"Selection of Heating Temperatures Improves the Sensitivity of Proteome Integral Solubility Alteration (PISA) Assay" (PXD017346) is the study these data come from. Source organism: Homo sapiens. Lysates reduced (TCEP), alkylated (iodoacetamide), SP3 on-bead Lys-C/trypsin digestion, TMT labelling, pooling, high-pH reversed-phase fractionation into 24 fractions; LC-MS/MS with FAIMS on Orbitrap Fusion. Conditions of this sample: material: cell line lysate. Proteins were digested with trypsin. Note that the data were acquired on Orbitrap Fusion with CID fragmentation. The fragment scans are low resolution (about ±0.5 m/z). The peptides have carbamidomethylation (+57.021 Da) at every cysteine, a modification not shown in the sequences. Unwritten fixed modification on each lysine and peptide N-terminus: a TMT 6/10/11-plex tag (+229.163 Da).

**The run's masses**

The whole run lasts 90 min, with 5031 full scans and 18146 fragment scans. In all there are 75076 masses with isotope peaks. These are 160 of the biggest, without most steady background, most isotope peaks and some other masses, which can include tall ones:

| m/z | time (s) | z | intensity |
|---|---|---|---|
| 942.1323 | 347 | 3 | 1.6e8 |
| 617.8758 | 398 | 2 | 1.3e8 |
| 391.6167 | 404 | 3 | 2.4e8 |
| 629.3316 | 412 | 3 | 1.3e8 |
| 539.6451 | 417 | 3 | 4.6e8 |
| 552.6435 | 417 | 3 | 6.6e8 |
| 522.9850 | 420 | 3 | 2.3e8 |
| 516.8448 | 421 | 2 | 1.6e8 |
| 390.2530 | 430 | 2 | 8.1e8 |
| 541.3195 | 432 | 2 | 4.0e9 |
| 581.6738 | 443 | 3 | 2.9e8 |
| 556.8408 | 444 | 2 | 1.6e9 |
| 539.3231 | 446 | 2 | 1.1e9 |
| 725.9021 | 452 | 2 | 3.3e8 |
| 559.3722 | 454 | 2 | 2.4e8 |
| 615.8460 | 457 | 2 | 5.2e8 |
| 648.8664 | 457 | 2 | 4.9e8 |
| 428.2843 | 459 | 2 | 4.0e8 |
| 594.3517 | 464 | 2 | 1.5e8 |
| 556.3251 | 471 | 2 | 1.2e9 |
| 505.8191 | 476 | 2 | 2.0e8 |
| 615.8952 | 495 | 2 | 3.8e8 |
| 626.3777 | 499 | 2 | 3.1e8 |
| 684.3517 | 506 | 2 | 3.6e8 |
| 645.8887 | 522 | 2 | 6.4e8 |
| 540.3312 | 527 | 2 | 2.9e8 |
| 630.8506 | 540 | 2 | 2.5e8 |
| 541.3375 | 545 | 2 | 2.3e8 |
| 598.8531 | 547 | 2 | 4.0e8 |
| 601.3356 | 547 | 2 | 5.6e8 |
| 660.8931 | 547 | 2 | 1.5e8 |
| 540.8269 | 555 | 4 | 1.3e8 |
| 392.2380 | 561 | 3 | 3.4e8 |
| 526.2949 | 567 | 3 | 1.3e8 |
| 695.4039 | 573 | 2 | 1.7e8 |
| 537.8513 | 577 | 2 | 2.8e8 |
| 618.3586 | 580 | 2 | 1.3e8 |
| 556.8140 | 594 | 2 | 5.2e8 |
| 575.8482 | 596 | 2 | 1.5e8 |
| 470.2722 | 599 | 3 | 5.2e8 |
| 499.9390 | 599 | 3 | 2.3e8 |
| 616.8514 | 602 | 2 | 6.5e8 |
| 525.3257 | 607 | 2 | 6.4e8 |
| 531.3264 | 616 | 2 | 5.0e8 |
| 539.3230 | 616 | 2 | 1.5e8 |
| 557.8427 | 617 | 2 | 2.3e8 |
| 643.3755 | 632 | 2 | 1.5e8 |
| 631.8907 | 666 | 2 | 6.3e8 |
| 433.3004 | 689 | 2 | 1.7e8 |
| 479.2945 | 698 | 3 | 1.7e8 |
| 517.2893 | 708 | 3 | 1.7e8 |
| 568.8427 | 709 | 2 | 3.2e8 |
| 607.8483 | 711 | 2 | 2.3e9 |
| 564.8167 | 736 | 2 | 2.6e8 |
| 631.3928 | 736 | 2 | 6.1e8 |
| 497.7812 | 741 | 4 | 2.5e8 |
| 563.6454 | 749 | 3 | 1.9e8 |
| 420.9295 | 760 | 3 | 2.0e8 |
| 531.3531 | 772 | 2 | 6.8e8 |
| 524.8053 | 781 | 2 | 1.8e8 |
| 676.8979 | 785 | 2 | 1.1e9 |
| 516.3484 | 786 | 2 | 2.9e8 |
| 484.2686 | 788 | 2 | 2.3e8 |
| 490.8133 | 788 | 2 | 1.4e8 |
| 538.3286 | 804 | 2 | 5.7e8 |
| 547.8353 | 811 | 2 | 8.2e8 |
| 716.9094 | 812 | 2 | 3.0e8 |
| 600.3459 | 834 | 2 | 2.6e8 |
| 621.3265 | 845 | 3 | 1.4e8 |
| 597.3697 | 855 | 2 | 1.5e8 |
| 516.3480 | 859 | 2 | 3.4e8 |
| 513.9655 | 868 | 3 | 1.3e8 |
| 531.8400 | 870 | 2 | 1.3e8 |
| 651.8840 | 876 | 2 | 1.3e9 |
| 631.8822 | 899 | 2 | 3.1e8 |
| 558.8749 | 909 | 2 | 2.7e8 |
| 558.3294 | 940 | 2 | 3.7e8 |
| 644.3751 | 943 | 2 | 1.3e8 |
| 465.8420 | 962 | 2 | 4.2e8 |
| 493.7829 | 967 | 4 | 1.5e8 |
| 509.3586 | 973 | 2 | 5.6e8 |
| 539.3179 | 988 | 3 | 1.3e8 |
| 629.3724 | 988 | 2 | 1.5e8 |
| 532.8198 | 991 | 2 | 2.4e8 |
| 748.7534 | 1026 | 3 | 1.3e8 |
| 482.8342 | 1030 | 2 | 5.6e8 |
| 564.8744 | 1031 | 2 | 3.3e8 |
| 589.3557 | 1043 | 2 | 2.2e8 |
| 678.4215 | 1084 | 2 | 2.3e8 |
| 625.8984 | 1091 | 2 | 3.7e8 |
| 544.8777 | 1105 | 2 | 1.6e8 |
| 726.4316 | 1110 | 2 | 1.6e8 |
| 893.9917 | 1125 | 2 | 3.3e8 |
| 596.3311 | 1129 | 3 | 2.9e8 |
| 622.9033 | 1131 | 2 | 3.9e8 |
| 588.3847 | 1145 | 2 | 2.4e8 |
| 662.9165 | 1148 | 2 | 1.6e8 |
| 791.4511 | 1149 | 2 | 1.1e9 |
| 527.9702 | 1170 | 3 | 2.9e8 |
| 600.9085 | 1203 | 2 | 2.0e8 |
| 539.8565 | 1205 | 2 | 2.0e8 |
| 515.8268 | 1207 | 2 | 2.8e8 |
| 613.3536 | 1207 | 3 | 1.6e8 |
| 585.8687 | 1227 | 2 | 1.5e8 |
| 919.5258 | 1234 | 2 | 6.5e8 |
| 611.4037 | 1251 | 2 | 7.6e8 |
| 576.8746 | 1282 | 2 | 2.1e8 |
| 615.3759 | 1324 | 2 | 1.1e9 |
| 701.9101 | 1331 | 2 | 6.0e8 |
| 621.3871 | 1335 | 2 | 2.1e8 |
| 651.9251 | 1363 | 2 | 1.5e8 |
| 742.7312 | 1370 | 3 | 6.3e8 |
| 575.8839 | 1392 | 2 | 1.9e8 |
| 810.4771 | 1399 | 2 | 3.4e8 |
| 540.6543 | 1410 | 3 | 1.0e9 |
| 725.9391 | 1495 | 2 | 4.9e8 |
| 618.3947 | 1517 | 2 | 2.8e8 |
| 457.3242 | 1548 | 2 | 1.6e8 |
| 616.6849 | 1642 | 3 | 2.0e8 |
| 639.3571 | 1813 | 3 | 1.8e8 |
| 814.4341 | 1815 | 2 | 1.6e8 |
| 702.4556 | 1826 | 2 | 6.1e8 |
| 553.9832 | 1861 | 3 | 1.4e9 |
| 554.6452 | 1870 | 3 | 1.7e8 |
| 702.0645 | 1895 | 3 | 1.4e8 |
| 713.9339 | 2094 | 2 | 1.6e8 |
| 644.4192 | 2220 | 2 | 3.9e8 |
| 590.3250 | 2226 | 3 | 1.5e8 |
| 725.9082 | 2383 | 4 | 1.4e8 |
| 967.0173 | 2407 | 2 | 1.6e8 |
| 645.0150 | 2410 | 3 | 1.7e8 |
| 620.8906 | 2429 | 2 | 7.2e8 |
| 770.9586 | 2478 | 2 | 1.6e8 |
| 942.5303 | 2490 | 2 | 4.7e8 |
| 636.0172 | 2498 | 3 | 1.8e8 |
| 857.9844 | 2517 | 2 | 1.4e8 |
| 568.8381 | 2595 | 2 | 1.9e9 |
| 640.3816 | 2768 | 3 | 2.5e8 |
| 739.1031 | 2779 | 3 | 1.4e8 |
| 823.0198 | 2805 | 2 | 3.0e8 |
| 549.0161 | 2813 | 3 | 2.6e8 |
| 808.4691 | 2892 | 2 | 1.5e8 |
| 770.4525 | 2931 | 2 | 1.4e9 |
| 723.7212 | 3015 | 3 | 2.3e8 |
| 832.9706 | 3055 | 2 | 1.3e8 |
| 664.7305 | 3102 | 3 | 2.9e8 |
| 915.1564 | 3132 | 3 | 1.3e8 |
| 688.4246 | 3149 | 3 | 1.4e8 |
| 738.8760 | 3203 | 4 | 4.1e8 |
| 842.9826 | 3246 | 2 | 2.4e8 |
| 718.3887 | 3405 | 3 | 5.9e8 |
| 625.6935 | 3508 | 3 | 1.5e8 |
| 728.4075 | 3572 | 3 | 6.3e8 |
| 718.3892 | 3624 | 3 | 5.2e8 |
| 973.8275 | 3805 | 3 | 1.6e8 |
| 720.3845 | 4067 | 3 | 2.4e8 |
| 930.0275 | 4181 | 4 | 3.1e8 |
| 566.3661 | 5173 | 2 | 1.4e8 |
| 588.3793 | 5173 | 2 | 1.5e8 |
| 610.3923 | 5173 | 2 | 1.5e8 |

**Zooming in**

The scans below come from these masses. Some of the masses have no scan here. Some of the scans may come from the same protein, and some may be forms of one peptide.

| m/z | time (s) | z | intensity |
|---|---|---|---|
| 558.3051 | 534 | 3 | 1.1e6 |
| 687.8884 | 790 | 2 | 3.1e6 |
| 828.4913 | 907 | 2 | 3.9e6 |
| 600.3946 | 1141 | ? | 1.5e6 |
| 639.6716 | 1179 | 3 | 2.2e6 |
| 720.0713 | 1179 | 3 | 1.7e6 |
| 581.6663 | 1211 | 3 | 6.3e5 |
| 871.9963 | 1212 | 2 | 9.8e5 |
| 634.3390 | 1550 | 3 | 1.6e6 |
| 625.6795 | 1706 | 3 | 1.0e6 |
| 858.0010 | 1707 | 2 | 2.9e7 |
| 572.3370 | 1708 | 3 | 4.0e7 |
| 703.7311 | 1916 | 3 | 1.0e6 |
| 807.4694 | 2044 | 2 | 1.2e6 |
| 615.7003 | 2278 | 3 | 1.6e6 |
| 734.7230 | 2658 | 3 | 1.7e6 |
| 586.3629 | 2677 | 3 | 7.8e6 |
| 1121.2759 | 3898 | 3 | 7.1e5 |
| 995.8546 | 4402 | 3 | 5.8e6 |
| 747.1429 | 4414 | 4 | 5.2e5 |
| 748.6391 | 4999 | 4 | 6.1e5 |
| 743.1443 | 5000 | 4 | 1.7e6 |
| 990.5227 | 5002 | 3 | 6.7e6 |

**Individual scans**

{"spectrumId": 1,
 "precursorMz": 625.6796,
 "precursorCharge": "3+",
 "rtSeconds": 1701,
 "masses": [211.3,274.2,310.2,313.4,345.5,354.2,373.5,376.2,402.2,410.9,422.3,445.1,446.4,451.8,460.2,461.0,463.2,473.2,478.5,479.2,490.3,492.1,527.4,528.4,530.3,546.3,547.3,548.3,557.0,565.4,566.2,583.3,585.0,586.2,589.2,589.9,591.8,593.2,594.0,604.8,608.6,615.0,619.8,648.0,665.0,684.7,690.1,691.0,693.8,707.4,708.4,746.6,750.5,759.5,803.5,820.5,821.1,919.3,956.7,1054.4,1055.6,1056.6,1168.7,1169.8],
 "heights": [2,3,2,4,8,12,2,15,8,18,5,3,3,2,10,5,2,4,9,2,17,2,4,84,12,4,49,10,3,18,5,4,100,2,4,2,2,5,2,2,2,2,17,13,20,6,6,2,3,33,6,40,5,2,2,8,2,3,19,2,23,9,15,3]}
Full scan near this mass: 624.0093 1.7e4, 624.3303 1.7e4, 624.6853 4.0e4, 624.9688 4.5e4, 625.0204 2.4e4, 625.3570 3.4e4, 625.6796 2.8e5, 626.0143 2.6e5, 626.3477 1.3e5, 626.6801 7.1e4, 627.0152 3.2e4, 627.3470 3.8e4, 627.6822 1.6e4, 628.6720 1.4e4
Rank 1: CENIPIVLCGNK (confident, 99%)
Source protein: GTP-binding nuclear protein Ran (RAN, P62826)
Annotation: 376.2 is y1, 490.3 is y2, 547.3 is y3, 274.2 is y3^2, 707.4 is y4, 354.2 is y4^2, 820.5 is y5, 410.9 is y5^2, 460.2 is y6^2, 565.4 is y8^2, 746.6 is b4, 478.5 is b6^2, 1055.6 is b7, 528.4 is b7^2, 1168.7 is b8, 585.0 is b8^2, 665.0 is b9^2, 750.5 is b11^2, 530.3 is y3-NH3, 619.8 is precursor-H2O^3, 548.3 is y3 iso1, 708.4 is y4 iso1, 1056.6 is b7 iso1, 1169.8 is b8 iso1

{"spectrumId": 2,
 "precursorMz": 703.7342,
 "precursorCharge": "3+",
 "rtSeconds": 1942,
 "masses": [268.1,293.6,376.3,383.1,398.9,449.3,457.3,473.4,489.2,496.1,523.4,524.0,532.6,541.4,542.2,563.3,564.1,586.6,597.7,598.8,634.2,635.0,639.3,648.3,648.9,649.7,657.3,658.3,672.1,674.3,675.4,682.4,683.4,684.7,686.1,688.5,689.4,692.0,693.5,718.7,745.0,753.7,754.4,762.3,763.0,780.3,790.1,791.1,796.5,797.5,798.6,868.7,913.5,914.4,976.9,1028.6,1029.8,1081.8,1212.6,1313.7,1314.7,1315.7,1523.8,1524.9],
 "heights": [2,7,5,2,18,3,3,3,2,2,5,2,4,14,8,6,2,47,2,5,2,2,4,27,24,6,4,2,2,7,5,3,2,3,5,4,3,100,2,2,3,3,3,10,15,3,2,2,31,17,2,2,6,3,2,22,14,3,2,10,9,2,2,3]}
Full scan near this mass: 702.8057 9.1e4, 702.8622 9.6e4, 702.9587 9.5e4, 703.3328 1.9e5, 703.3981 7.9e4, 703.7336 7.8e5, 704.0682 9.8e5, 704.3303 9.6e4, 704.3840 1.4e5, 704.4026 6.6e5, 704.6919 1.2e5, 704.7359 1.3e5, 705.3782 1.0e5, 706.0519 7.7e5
Rank 1: ESDLPAADPSTPIPLK (confident, 99%)
Source protein: Erythroid differentiation-related factor 1 (EDRF1, Q3B7T1)
Annotation: 376.3 is y1, 586.6 is y3, 796.5 is y5, 398.9 is y5^2, 1081.8 is y8, 541.4 is y8^2, 718.7 is y12^2, 674.3 is b4, 913.5 is b7, 1028.6 is b8, 563.3 is b9^2, 1212.6 is b10, 1313.7 is b11, 1523.8 is b13, 762.3 is b13^2, 648.3 is b11-H2O^2, 797.5 is y5 iso1, 914.4 is b7 iso1, 1314.7 is b11 iso1

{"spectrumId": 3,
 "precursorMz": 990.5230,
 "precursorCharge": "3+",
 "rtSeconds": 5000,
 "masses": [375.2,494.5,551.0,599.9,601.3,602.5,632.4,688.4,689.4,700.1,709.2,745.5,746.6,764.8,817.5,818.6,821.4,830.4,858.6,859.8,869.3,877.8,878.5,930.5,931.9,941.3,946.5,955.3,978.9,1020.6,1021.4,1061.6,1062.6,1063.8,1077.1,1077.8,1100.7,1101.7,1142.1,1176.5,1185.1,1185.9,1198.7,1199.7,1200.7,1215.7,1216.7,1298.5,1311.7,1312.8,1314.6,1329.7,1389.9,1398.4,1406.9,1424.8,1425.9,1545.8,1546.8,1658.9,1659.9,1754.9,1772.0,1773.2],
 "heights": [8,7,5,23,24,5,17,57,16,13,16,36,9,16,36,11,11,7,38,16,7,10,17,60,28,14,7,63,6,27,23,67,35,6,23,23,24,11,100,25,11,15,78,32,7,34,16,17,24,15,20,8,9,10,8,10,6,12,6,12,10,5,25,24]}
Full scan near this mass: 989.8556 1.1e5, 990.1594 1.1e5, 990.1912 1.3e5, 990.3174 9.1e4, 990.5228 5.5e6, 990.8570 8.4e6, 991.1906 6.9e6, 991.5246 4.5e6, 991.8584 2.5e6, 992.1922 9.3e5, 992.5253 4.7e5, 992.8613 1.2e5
Rank 1: ITGMLLEIDNSELLHMLESPESLR (confident, 99%)
Source protein: Polyadenylate-binding protein 1 (PABPC1, P11940) (or a close relative)
Annotation: 375.2 is y3, 601.3 is y5, 688.4 is y6, 817.5 is y7, 930.5 is y8, 1061.6 is y9, 1198.7 is y10, 599.9 is y10^2, 1311.7 is y11, 1424.8 is y12, 1754.9 is y15, 1314.6 is y23^2, 632.4 is b4, 745.5 is b5, 858.6 is b6, 494.5 is b7^2, 1100.7 is b8, 551.0 is b8^2, 1215.7 is b9, 1329.7 is b10, 1545.8 is b12, 1658.9 is b13, 1772.0 is b14, 955.3 is b15^2, 1020.6 is b16^2, 1077.1 is b17^2, 1142.1 is b18^2, 1185.1 is b19^2, 1298.5 is b21^2, 1398.4 is b23^2, 877.8 is b14-H2O^2 or y15^2, 602.5 is y5 iso1, 689.4 is y6 iso1, 746.6 is b5 iso1, 818.6 is y7 iso1, 1062.6 is y9 iso1, 1101.7 is b8 iso1, 1199.7 is y10 iso1, 1216.7 is b9 iso1, 1312.8 is y11 iso1, 1425.9 is y12 iso1, 1546.8 is b12 iso1, 1659.9 is b13 iso1, 1773.2 is b14 iso1

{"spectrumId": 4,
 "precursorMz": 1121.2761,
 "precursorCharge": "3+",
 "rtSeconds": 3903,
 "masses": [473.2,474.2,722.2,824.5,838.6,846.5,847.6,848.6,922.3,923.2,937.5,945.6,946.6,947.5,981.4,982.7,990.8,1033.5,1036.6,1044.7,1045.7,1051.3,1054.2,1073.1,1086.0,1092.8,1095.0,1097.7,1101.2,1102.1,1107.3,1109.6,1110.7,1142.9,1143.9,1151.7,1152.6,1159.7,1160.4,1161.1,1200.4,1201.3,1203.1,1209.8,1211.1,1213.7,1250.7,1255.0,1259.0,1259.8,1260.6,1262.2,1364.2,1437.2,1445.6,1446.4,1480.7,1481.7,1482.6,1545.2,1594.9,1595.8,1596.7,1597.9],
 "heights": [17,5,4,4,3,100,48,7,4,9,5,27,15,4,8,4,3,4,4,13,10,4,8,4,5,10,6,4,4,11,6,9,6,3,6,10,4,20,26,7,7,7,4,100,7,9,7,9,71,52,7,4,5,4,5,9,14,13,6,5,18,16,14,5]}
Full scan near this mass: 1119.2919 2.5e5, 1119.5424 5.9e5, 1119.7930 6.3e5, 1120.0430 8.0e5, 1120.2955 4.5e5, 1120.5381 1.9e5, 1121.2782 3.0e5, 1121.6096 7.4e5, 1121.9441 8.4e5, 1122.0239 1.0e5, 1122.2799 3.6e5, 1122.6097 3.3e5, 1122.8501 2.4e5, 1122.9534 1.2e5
Rank 1: VCETVYQGSNLNPDLGELVVVPLYPK (probable, 90%)
Source protein: Putative pre-mRNA-splicing factor ATP-dependent RNA helicase DHX32 (DHX32, Q7L7V1)
Annotation: 846.5 is y5, 945.6 is y6, 1044.7 is y7, 1143.9 is y8, 981.4 is b6, 1109.6 is b7, 1480.7 is b11, 1594.9 is b12, 1159.7 is b19^2, 1259.0 is b21^2, 1101.2 is b18-H2O^2, 473.2 is y2 or y6^2, 847.6 is y5 iso1, 946.6 is y6 iso1, 1045.7 is y7 iso1, 1110.7 is b7 iso1, 1481.7 is b11 iso1, 1595.8 is b12 iso1

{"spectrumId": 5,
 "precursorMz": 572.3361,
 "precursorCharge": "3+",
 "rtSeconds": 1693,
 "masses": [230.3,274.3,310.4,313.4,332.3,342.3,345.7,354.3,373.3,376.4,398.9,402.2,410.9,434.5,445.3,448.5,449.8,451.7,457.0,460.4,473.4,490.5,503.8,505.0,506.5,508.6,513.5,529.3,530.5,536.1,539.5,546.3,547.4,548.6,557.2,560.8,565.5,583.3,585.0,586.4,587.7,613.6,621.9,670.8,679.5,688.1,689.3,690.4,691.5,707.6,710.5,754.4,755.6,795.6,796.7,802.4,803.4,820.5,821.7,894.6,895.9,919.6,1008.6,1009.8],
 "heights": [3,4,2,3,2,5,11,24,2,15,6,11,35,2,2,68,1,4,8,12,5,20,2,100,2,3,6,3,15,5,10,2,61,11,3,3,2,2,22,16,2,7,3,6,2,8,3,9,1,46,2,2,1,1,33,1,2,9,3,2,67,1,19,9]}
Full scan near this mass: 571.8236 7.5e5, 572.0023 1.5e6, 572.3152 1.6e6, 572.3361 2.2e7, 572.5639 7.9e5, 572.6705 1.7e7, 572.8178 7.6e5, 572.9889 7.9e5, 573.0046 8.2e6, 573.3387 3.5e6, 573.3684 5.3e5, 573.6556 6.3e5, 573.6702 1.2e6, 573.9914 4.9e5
Compared with scan 1, the neutral mass is about 160.03 Da lighter. The peaks in common include that scan's y3, y3^2, y4, y4^2, y5, y5^2, y6^2 and y8^2. Shifted by that mass, divided by the ion's charge: scan 1's b4 to 586.4 (b3 here), b6^2 to 398.9 (b5^2 here), b7 to 895.9 (b6 here), b7^2 to 448.5 (b6^2 here), b8 to 1008.6 (b7 here).
Rank 1: ENIPIVLCGNK (confident, 99%)
Source protein: GTP-binding nuclear protein Ran (RAN, P62826)
Annotation: 376.4 is y1, 490.5 is y2, 547.4 is y3, 274.3 is y3^2, 707.6 is y4, 354.3 is y4^2, 820.5 is y5, 410.9 is y5^2, 460.4 is y6^2, 565.5 is y8^2, 473.4 is b2, 586.4 is b3, 796.7 is b5, 398.9 is b5^2, 895.9 is b6, 448.5 is b6^2, 1008.6 is b7, 505.0 is b7^2, 585.0 is b8^2, 530.5 is y3-NH3, 690.4 is y4-NH3, 548.6 is y3 iso1, 691.5 is y4-NH3 iso1, 1009.8 is b7 iso1

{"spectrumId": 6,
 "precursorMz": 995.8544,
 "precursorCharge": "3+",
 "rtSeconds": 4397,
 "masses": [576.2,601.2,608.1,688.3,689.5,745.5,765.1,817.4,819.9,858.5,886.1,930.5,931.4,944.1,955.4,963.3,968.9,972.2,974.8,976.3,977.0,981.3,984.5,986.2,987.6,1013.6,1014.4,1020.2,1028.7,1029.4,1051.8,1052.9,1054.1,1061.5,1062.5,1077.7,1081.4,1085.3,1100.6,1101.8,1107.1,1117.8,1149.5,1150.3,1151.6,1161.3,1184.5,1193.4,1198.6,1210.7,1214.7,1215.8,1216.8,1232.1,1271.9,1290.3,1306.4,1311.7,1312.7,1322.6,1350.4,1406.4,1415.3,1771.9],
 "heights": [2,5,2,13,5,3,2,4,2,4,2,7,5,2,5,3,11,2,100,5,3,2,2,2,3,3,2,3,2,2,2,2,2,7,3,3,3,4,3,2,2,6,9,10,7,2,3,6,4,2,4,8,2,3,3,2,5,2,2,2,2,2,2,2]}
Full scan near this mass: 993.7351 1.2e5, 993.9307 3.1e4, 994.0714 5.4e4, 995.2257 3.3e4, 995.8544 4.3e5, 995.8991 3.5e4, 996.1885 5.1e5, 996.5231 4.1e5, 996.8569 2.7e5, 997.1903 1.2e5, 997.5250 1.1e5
Against scan 3, this peptide measures about 15.99 Da heavier. Recurring here: scan 3's b6, b8, b9, b14, y5, y6, y7 and y8. Moved by the same mass, divided by the ion's charge: that scan's b16^2 to 1028.7, b17^2 to 1085.3, b19^2 to 1193.4, b21^2 to 1306.4, y9 to 1077.7.
Rank 1: ITGMLLEIDNSELLHM(ox)LESPESLR (confident, 98%)
Source protein: Polyadenylate-binding protein 1 (PABPC1, P11940) (or a close relative)
Annotation: 601.2 is y5, 688.3 is y6, 817.4 is y7, 930.5 is y8, 1077.7 is y9, 1214.7 is y10, 886.1 is y15^2, 1271.9 is y22^2, 745.5 is b5, 858.5 is b6, 987.6 is b7, 1100.6 is b8, 1215.8 is b9, 1771.9 is b14, 1028.7 is b16^2, 1085.3 is b17^2, 1149.5 is b18^2, 1193.4 is b19^2, 1306.4 is b21^2, 1311.7 is b10-H2O, 689.5 is y6 iso1, 931.4 is y8 iso1, 1101.8 is b8 iso1, 1216.8 is b9 iso1, 1312.7 is b10-H2O iso1

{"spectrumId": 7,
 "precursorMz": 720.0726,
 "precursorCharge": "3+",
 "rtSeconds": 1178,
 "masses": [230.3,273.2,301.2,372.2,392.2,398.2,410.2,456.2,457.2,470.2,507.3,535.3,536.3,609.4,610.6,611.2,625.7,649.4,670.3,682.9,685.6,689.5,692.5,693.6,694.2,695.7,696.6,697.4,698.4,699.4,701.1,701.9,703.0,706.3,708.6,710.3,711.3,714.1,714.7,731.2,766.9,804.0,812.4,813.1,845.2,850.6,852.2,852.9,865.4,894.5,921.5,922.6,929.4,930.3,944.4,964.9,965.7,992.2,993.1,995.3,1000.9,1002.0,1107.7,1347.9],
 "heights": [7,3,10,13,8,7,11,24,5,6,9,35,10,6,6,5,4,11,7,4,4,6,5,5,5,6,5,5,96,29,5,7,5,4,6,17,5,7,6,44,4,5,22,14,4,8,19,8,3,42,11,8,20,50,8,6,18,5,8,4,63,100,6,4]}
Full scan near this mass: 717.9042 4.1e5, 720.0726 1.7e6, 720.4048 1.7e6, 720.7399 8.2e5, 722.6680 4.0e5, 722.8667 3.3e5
Rank 1: AAYYPPSQIAQLR(me)PSPR (probable, 90%)
Source protein: Polyadenylate-binding protein 1 (PABPC1, P11940)
Annotation: 456.2 is y4, 731.2 is y13^2, 812.4 is y14^2, 929.4 is y16^2, 301.2 is b1, 372.2 is b2, 535.3 is b3, 698.4 is b4, 1107.7 is b8, 710.3 is b11^2, 766.9 is b12^2, 852.2 is b13^2, 609.4 is y5-NH3, 850.6 is y7-NH3, 921.5 is y8-NH3, 273.2 is a1, 507.3 is a3, 457.2 is y4 iso1, 536.3 is b3 iso1, 699.4 is b4 iso1, 922.6 is y8-NH3 iso1

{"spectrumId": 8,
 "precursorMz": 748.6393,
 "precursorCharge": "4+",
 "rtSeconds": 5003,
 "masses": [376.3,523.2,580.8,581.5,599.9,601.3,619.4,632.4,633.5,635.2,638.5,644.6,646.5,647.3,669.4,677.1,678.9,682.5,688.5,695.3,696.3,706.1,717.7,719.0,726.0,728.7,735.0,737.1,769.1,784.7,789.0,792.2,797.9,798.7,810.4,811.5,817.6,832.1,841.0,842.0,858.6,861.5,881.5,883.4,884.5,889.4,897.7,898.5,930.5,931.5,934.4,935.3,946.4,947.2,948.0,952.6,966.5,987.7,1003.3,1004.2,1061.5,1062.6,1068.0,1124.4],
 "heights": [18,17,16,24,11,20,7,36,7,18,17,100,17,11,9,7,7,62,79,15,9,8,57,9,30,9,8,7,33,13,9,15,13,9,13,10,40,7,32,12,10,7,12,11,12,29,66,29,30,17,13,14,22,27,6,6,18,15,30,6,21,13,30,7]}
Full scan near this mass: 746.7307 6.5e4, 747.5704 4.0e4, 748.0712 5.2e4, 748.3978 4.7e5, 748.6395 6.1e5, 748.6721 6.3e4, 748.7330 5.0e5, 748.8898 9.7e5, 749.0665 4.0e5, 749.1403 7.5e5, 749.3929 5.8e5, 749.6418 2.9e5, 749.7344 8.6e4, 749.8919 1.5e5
Relative to scan 3, this peptide measures about 21.98 Da heavier. The peaks in common include that scan's b4, b6, y5, y6, y7, y8 and y9. Moved by the same mass, divided by the ion's charge: scan 3's b15^2 to 966.5.
Rank 1: ITGMLLEIDNSELLHMLESPESLR with a sodium ion in place of a proton (+21.982 Da) (unlocalised) (probable, 90%)
Source protein: Polyadenylate-binding protein 1 (PABPC1, P11940) (or a close relative)
Annotation: 601.3 is y5, 688.5 is y6, 817.6 is y7, 930.5 is y8, 1061.5 is y9, 946.4 is y16^2, 1003.3 is y17^2, 1068.0 is y18^2, 1124.4 is y19^2, 632.4 is b4, 858.6 is b6, 987.7 is b7, 784.7 is b12^2, 841.0 is b13^2, 897.7 is b14^2, 966.5 is b15^2, 633.5 is b4 iso1, 931.5 is y8 iso1, 1062.6 is y9 iso1

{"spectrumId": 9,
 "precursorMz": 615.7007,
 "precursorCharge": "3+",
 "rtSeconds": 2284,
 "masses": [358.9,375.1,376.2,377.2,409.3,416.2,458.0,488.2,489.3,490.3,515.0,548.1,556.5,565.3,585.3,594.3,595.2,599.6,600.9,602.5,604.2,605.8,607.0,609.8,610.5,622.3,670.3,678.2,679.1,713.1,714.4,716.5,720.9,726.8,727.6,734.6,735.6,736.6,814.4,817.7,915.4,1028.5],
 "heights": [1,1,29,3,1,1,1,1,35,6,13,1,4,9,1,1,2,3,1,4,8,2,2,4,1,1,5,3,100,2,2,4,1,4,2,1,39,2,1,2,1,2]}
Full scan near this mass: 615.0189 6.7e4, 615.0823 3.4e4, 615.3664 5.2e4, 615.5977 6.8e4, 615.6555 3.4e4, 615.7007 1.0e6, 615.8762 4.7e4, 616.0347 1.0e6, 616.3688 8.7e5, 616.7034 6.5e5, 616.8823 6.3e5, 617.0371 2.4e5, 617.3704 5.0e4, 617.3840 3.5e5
Rank 1: QNLESNLTNLIK (confident, 99%)
Source protein: E3 ubiquitin-protein ligase Midline-1 (MID1, O15344)
Annotation: 376.2 is y1, 489.3 is y2, 602.5 is y3, 716.5 is y4, 1028.5 is b7, 515.0 is b7^2, 565.3 is b8^2, 679.1 is b10^2, 735.6 is b11^2, 556.5 is b8-H2O^2, 609.8 is precursor-H2O^3, 377.2 is y1 iso1, 490.3 is y2 iso1

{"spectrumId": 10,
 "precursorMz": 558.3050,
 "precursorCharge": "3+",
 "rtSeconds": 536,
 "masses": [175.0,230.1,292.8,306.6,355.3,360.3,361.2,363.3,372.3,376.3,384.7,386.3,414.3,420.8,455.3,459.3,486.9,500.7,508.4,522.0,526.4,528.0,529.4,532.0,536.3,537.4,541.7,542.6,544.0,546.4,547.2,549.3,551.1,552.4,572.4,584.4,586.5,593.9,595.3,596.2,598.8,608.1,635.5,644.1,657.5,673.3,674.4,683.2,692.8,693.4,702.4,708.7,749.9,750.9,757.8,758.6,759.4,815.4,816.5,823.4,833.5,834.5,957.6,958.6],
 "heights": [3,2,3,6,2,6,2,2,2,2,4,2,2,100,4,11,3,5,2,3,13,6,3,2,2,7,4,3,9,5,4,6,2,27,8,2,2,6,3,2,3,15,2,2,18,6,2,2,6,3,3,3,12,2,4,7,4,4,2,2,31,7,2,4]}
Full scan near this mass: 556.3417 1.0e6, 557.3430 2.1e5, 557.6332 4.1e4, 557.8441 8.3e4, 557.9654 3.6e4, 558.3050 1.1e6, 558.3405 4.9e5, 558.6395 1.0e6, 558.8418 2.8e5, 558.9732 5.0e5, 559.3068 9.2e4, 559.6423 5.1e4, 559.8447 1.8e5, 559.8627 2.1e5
Rank 1: RPEIDCTLVANR (confident, 99%)
Source protein: 2-phosphoxylose phosphatase 1 (PXYLP1, Q8TE99)
Annotation: 360.3 is y3, 459.3 is y4, 230.1 is y4^2, 572.4 is y5, 673.3 is y6, 833.5 is y7, 386.3 is b1, 420.8 is b5^2, 608.1 is b8^2, 657.5 is b9^2, 749.9 is b11^2, 815.4 is y7-H2O, 455.3 is a2, 584.4 is a3, 552.4 is precursor-H2O^3, 361.2 is y3 iso1, 674.4 is y6 iso1, 834.5 is y7 iso1

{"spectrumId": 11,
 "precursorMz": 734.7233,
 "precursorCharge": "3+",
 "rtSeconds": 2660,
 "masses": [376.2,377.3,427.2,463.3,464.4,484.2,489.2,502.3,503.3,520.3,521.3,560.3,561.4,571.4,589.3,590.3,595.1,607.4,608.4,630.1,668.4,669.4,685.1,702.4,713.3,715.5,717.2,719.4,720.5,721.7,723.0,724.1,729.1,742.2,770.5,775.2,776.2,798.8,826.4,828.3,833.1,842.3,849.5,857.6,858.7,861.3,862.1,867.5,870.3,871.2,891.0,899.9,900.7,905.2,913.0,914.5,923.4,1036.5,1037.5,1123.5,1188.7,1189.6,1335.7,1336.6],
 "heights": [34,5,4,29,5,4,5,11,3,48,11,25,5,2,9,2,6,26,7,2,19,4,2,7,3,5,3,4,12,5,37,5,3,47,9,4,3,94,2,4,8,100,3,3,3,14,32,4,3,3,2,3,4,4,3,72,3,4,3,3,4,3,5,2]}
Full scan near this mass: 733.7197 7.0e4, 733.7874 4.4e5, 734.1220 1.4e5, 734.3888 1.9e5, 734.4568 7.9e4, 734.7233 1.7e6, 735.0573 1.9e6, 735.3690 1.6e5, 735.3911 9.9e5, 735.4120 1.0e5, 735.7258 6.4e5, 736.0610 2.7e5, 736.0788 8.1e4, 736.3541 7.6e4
Rank 1: CVAPLSSEDFFLSGSK (confident, 99%)
Source protein: WD repeat-containing protein 81 (WDR81, Q562E7)
Annotation: 376.2 is y1, 463.3 is y2, 520.3 is y3, 607.4 is y4, 720.5 is y5, 867.5 is y6, 489.2 is b2, 560.3 is b3, 770.5 is b5, 1188.7 is b9, 1335.7 is b10, 668.4 is b10^2, 742.2 is b11^2, 798.8 is b12^2, 842.3 is b13^2, 502.3 is y3-H2O, 589.3 is y4-H2O, 702.4 is y5-H2O, 849.5 is y6-H2O, 861.3 is b14-H2O^2, 377.3 is y1 iso1, 464.4 is y2 iso1, 521.3 is y3 iso1, 561.4 is b3 iso1, 608.4 is y4 iso1, 1189.6 is b9 iso1, 1336.6 is b10 iso1

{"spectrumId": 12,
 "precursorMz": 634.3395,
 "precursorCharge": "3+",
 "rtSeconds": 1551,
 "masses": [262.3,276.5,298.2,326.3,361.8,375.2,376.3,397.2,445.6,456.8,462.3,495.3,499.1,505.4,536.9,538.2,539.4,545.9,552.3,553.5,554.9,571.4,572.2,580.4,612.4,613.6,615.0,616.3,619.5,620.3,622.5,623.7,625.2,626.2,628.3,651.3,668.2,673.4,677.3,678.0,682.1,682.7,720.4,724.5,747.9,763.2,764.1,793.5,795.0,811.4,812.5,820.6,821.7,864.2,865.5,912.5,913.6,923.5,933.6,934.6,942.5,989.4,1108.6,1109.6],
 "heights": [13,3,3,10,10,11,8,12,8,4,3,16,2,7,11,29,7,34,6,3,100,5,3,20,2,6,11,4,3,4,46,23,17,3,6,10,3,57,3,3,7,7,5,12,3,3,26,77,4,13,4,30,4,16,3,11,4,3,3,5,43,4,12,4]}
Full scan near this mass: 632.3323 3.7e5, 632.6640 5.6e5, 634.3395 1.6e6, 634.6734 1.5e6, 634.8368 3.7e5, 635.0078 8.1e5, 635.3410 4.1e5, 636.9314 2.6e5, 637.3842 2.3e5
Rank 1: TMYPAPVTSSVYLSR (confident, 99%)
Source protein: Elongator complex protein 1 (ELP1, O95163)
Annotation: 262.3 is y2, 375.2 is y3, 538.2 is y4, 724.5 is y6, 811.4 is y7, 912.5 is y8, 456.8 is y8^2, 1108.6 is y10, 554.9 is y10^2, 720.4 is y13^2, 462.3 is b2, 625.2 is b3, 361.8 is b4^2, 793.5 is b5, 989.4 is b7, 495.3 is b7^2, 545.9 is b8^2, 764.1 is b12^2, 820.6 is b13^2, 864.2 is b14^2, 619.5 is y5-H2O, 536.9 is b8-H2O^2, 580.4 is b9-H2O^2, 673.4 is b11-H2O^2, 397.2 is y7-H2O^2 or b5^2, 539.4 is y4 iso1, 626.2 is b3 iso1, 812.5 is y7 iso1, 913.6 is y8 iso1, 1109.6 is y10 iso1

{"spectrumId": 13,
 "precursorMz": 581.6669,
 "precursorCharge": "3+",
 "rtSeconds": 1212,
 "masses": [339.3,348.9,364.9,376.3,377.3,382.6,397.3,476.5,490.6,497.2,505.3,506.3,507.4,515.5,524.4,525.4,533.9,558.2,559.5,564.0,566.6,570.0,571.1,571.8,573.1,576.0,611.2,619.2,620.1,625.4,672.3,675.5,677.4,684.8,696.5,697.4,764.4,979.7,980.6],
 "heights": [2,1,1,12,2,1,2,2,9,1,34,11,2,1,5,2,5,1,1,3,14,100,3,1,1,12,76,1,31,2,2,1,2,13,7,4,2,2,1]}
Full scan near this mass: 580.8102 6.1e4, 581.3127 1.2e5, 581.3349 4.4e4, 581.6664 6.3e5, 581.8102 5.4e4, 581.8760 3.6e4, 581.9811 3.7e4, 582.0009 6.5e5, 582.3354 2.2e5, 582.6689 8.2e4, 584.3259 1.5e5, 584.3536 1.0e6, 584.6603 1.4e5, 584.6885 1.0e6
Rank 1: PAVQAPWSTAEK (confident, 99%)
Source protein: Intersectin-1 (ITSN1, Q15811)
Annotation: 376.3 is y1, 505.3 is y2, 677.4 is y4, 524.4 is y7^2, 696.5 is b5, 397.3 is b6^2, 490.6 is b7^2, 533.9 is b8^2, 620.1 is b10^2, 684.8 is b11^2, 377.3 is y1 iso1, 506.3 is y2 iso1, 697.4 is b5 iso1

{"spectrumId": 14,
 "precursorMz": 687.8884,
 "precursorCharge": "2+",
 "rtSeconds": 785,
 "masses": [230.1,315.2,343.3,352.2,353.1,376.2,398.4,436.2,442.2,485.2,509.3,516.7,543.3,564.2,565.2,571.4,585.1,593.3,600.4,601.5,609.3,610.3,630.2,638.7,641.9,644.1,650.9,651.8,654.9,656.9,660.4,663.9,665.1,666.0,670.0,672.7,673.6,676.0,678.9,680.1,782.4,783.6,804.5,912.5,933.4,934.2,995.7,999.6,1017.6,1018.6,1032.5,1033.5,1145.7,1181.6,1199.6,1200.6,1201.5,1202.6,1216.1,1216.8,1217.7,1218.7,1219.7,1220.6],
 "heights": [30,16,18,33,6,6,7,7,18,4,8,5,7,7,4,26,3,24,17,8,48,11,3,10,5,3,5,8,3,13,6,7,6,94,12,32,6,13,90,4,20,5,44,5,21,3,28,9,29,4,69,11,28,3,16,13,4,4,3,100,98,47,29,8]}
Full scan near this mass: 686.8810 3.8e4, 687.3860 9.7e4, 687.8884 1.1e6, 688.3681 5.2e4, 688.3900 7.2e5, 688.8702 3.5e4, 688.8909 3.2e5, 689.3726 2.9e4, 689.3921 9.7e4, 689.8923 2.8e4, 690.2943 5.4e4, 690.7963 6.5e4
Rank 1: IVEMSTSK and a sodium ion in place of a proton (+21.982 Da), position not fixed by the fragments (probable, 90%)
Source protein: Eukaryotic translation initiation factor 5A-1 (EIF5A, P63241) (or a close relative)
Annotation: 376.2 is y1, 782.4 is y5, 933.4 is y6, 1032.5 is y7, 516.7 is y7^2, 343.3 is b1, 442.2 is b2, 593.3 is b3, 912.5 is b6, 999.6 is b7, 315.2 is a1, 678.9 is precursor-H2O^2, 783.6 is y5 iso1, 1033.5 is y7 iso1

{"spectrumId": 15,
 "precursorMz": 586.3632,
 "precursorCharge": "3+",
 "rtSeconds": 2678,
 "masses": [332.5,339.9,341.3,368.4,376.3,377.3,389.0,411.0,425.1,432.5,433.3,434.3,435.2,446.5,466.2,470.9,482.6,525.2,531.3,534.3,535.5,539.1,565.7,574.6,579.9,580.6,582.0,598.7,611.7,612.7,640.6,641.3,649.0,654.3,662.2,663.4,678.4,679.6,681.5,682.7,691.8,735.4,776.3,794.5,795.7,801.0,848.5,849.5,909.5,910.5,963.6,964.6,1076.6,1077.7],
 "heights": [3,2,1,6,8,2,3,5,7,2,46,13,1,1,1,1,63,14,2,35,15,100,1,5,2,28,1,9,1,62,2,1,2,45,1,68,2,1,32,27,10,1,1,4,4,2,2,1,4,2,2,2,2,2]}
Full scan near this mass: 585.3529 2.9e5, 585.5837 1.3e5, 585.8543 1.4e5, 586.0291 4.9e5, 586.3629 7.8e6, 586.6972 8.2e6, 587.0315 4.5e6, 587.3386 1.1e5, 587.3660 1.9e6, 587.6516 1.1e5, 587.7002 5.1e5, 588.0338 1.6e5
Rank 1: VHLVGIDIFTGK (confident, 99%)
Source protein: Eukaryotic translation initiation factor 5A-1 (EIF5A, P63241) (or a close relative)
Annotation: 376.3 is y1, 433.3 is y2, 534.3 is y3, 681.5 is y4, 794.5 is y5, 909.5 is y6, 678.4 is b4, 339.9 is b4^2, 368.4 is b5^2, 848.5 is b6, 482.6 is b7^2, 539.1 is b8^2, 612.7 is b9^2, 691.8 is b11^2, 682.7 is b11-H2O^2, 663.4 is b10^2 or y4-H2O, 580.6 is precursor-H2O^3, 377.3 is y1 iso1, 434.3 is y2 iso1, 849.5 is b6 iso1, 910.5 is y6 iso1

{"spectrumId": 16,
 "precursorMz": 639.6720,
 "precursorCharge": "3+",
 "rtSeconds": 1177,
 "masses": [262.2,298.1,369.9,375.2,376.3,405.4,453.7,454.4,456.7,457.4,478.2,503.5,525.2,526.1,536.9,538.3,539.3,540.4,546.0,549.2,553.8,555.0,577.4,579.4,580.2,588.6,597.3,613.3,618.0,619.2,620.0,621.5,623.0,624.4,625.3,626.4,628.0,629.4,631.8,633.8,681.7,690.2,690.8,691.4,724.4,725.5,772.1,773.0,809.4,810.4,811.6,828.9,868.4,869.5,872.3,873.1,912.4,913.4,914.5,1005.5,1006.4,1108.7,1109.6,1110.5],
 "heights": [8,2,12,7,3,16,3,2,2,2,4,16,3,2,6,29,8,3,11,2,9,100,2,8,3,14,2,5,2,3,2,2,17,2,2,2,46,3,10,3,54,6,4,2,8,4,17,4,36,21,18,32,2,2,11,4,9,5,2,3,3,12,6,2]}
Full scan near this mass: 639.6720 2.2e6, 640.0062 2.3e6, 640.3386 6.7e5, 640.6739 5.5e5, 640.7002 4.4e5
Relative to scan 12, this peptide measures about 16.00 Da heavier. Recurring here: that scan's y2, y3, y4, y6, y8, y8^2, y10 and y10^2. Moved by the same mass, divided by the ion's charge: that scan's b2 to 478.2, b4^2 to 369.9, b5 to 809.4, b7 to 1005.5, b7^2 to 503.5.
Rank 1: TM(ox)YPAPVTSSVYLSR (confident, 99%)
Source protein: Elongator complex protein 1 (ELP1, O95163)
Annotation: 262.2 is y2, 375.2 is y3, 538.3 is y4, 724.4 is y6, 912.4 is y8, 456.7 is y8^2, 1108.7 is y10, 555.0 is y10^2, 478.2 is b2, 369.9 is b4^2, 809.4 is b5, 405.4 is b5^2, 1005.5 is b7, 503.5 is b7^2, 553.8 is b8^2, 772.1 is b12^2, 828.9 is b13^2, 872.3 is b14^2, 588.6 is b9-H2O^2, 631.8 is b10-H2O^2, 681.7 is b11-H2O^2, 613.3 is a3, 539.3 is y4 iso1, 725.5 is y6 iso1, 810.4 is b5 iso1, 913.4 is y8 iso1, 1109.6 is y10 iso1

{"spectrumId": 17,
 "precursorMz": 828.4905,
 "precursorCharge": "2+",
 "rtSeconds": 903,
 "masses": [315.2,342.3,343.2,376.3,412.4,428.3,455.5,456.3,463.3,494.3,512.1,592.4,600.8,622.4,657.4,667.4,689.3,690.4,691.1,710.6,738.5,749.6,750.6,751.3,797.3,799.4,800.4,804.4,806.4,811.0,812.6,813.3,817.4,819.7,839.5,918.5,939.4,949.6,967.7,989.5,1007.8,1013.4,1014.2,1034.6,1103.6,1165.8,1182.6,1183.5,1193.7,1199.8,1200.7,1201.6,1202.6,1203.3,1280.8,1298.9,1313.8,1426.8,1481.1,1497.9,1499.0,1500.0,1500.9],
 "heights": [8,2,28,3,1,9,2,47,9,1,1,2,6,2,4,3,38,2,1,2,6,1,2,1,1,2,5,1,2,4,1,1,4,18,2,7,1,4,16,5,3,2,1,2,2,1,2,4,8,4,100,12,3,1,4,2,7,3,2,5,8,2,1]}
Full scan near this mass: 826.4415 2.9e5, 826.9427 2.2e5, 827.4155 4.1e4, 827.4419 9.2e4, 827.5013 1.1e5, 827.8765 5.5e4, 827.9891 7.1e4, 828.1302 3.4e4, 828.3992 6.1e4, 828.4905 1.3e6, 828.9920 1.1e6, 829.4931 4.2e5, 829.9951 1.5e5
Rank 1: LIPNATQPESK (confident, 99%)
Source protein: 14-3-3 protein beta/alpha (YWHAB, P31946)
Annotation: 376.3 is y1, 463.3 is y2, 592.4 is y3, 689.3 is y4, 817.4 is y5, 918.5 is y6, 989.5 is y7, 1103.6 is y8, 1200.7 is y9, 600.8 is y9^2, 1313.8 is y10, 657.4 is y10^2, 343.2 is b1, 456.3 is b2, 667.4 is b4, 738.5 is b5, 839.5 is b6, 967.7 is b7, 1193.7 is b9, 1280.8 is b10, 800.4 is y5-NH3, 1183.5 is y9-NH3, 949.6 is b7-H2O, 315.2 is a1, 428.3 is a2, 819.7 is precursor-H2O^2, 690.4 is y4 iso1, 1201.6 is y9 iso1

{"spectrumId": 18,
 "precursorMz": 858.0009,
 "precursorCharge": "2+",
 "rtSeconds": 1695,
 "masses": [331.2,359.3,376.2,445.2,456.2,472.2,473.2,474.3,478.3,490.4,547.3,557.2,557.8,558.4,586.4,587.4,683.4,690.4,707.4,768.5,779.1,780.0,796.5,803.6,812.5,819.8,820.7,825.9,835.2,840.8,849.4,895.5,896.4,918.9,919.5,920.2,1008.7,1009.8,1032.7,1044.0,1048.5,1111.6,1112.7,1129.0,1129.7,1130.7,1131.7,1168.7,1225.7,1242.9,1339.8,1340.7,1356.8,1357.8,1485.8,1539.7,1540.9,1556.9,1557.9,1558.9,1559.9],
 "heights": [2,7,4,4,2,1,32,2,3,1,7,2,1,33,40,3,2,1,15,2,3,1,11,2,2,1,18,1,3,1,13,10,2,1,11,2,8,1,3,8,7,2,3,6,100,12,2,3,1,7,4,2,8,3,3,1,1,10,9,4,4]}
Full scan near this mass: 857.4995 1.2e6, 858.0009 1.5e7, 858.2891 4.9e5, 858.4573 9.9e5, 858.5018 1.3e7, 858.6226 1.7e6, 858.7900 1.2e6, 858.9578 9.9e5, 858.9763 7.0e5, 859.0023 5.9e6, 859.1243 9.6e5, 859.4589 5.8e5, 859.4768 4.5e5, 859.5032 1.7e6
Same neutral mass as scan 5, in a different charge state and at about the same time. Recurring here: scan 5's b5, b6, b7, y1, y2, y3, y4 and y5.
Rank 1: ENIPIVLCGNK (confident, 99%)
Source protein: GTP-binding nuclear protein Ran (RAN, P62826)
Annotation: 376.2 is y1, 490.4 is y2, 547.3 is y3, 707.4 is y4, 820.7 is y5, 919.5 is y6, 1032.7 is y7, 1129.7 is y8, 1242.9 is y9, 1356.8 is y10, 473.2 is b2, 586.4 is b3, 683.4 is b4, 796.5 is b5, 895.5 is b6, 1008.7 is b7, 1168.7 is b8, 1112.7 is y8-NH3, 456.2 is b2-NH3, 331.2 is a1, 445.2 is a2, 558.4 is a3, 768.5 is a5, 474.3 is b2 iso1, 587.4 is b3 iso1, 896.4 is b6 iso1, 1009.8 is b7 iso1, 1130.7 is y8 iso1, 1357.8 is y10 iso1

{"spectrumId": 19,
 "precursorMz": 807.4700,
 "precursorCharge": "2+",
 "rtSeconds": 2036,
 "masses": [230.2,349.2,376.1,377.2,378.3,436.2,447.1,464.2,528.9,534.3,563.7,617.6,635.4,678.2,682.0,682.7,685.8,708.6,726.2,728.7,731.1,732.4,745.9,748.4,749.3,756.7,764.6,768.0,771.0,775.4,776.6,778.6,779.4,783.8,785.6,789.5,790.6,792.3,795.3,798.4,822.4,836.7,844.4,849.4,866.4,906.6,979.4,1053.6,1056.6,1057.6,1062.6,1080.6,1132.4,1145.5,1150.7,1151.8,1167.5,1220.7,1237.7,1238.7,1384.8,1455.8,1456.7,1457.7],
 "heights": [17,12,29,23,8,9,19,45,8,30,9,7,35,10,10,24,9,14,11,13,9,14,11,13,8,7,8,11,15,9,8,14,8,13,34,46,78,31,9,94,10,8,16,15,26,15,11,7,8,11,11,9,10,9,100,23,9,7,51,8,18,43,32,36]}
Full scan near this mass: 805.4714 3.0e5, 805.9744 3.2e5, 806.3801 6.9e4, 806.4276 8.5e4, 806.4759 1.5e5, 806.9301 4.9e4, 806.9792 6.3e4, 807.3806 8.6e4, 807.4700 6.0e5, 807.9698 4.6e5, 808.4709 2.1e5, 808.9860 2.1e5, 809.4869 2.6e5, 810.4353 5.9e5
Rank 1: FSPFGTITSAK (confident, 99%)
Source protein: Polyadenylate-binding protein 1 (PABPC1, P11940) (or a close relative)
Annotation: 376.1 is y1, 447.1 is y2, 534.3 is y3, 635.4 is y4, 748.4 is y5, 906.6 is y7, 1053.6 is y8, 1150.7 is y9, 1237.7 is y10, 377.2 is b1, 464.2 is b2, 866.4 is b6, 979.4 is b7, 1080.6 is b8, 1167.5 is b9, 1062.6 is b8-H2O, 349.2 is a1, 436.2 is a2, 849.4 is y6 or b6-NH3, 798.4 is precursor-H2O^2, 378.3 is b1 iso1, 749.3 is y5 iso1, 1151.8 is y9 iso1

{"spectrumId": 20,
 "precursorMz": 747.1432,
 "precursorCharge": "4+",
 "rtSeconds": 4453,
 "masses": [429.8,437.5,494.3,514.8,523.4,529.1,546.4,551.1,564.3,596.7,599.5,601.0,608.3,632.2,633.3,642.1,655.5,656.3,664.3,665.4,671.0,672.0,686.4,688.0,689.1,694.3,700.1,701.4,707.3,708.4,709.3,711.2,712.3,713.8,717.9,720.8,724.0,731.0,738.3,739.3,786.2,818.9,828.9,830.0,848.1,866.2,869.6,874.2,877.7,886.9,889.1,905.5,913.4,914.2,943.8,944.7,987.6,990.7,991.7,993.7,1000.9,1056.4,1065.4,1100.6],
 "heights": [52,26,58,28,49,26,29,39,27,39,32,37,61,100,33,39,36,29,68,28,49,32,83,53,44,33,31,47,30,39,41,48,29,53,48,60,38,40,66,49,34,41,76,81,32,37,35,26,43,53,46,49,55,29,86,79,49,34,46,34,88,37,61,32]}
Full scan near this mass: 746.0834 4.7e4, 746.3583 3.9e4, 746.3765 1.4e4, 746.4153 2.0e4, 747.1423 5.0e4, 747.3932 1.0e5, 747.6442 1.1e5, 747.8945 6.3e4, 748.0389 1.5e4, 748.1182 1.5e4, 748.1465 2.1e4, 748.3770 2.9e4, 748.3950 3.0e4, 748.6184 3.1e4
Relative to scan 3, the neutral mass is about 16.00 Da heavier. The peaks in common include scan 3's b4, b8 and y6.
Rank 1: ITGMLLEIDNSELLHM(ox)LESPESLR (probable, 90%)
Source protein: Polyadenylate-binding protein 1 (PABPC1, P11940) (or a close relative)
Annotation: 688.0 is y6, 720.8 is y12^2, 828.9 is y14^2, 632.2 is b4, 1100.6 is b8, 830.0 is b13^2, 633.3 is b4 iso1

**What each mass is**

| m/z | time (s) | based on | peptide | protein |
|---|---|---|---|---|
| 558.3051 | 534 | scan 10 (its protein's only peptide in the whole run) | RPEIDCTLVANR | PXYLP1 (rests on one peptide) |
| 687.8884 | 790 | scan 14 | IVEMSTSK and a sodium ion in place of a proton (+21.982 Da), position not fixed by the fragments | EIF5A (or a close relative) |
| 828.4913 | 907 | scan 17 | LIPNATQPESK | YWHAB |
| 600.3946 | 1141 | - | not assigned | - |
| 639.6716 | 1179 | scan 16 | TM(ox)YPAPVTSSVYLSR | ELP1 |
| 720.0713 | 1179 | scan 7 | AAYYPPSQIAQLR(me)PSPR | PABPC1 |
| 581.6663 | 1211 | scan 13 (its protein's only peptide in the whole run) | PAVQAPWSTAEK | ITSN1 (rests on one peptide) |
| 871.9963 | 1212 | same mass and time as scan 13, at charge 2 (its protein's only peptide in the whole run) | PAVQAPWSTAEK | ITSN1 (rests on one peptide) |
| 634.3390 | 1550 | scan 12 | TMYPAPVTSSVYLSR | ELP1 |
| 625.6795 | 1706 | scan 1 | CENIPIVLCGNK | RAN |
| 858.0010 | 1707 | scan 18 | ENIPIVLCGNK | RAN |
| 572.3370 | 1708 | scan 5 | ENIPIVLCGNK | RAN |
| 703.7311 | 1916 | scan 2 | ESDLPAADPSTPIPLK | EDRF1 |
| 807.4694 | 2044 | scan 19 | FSPFGTITSAK | PABPC1 (or a close relative) |
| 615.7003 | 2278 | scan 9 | QNLESNLTNLIK | MID1 |
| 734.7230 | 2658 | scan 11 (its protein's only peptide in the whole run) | CVAPLSSEDFFLSGSK | WDR81 (rests on one peptide) |
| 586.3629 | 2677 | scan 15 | VHLVGIDIFTGK | EIF5A (or a close relative) |
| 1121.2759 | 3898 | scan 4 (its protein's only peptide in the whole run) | VCETVYQGSNLNPDLGELVVVPLYPK | DHX32 (rests on one peptide) |
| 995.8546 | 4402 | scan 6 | ITGMLLEIDNSELLHM(ox)LESPESLR | PABPC1 (or a close relative) |
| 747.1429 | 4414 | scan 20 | ITGMLLEIDNSELLHM(ox)LESPESLR | PABPC1 (or a close relative) |
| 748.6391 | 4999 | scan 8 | ITGMLLEIDNSELLHMLESPESLR and a sodium ion in place of a proton (+21.982 Da), position not fixed by the fragments | PABPC1 (or a close relative) |
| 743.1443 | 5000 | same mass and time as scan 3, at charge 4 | ITGMLLEIDNSELLHMLESPESLR | PABPC1 (or a close relative) |
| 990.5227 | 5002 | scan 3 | ITGMLLEIDNSELLHMLESPESLR | PABPC1 (or a close relative) |

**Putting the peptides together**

- Scans 1, 5 and 18: 2 peptides of GTP-binding nuclear protein Ran (RAN, P62826). These scans cover residues 112-123 of its 216 residues.
- Scans 3, 6, 7, 8, 19 and 20: 3 peptides of Polyadenylate-binding protein 1 (PABPC1, P11940). These scans cover residues 314-324, 420-436 and 581-604 of its 636 residues. 2 of the peptides could also come from a close relative.
- Scans 14 and 15: 2 peptides of Eukaryotic translation initiation factor 5A-1 (EIF5A, P63241). These scans cover residues 40-47 and 56-67 of its 154 residues. Each could also come from a close relative.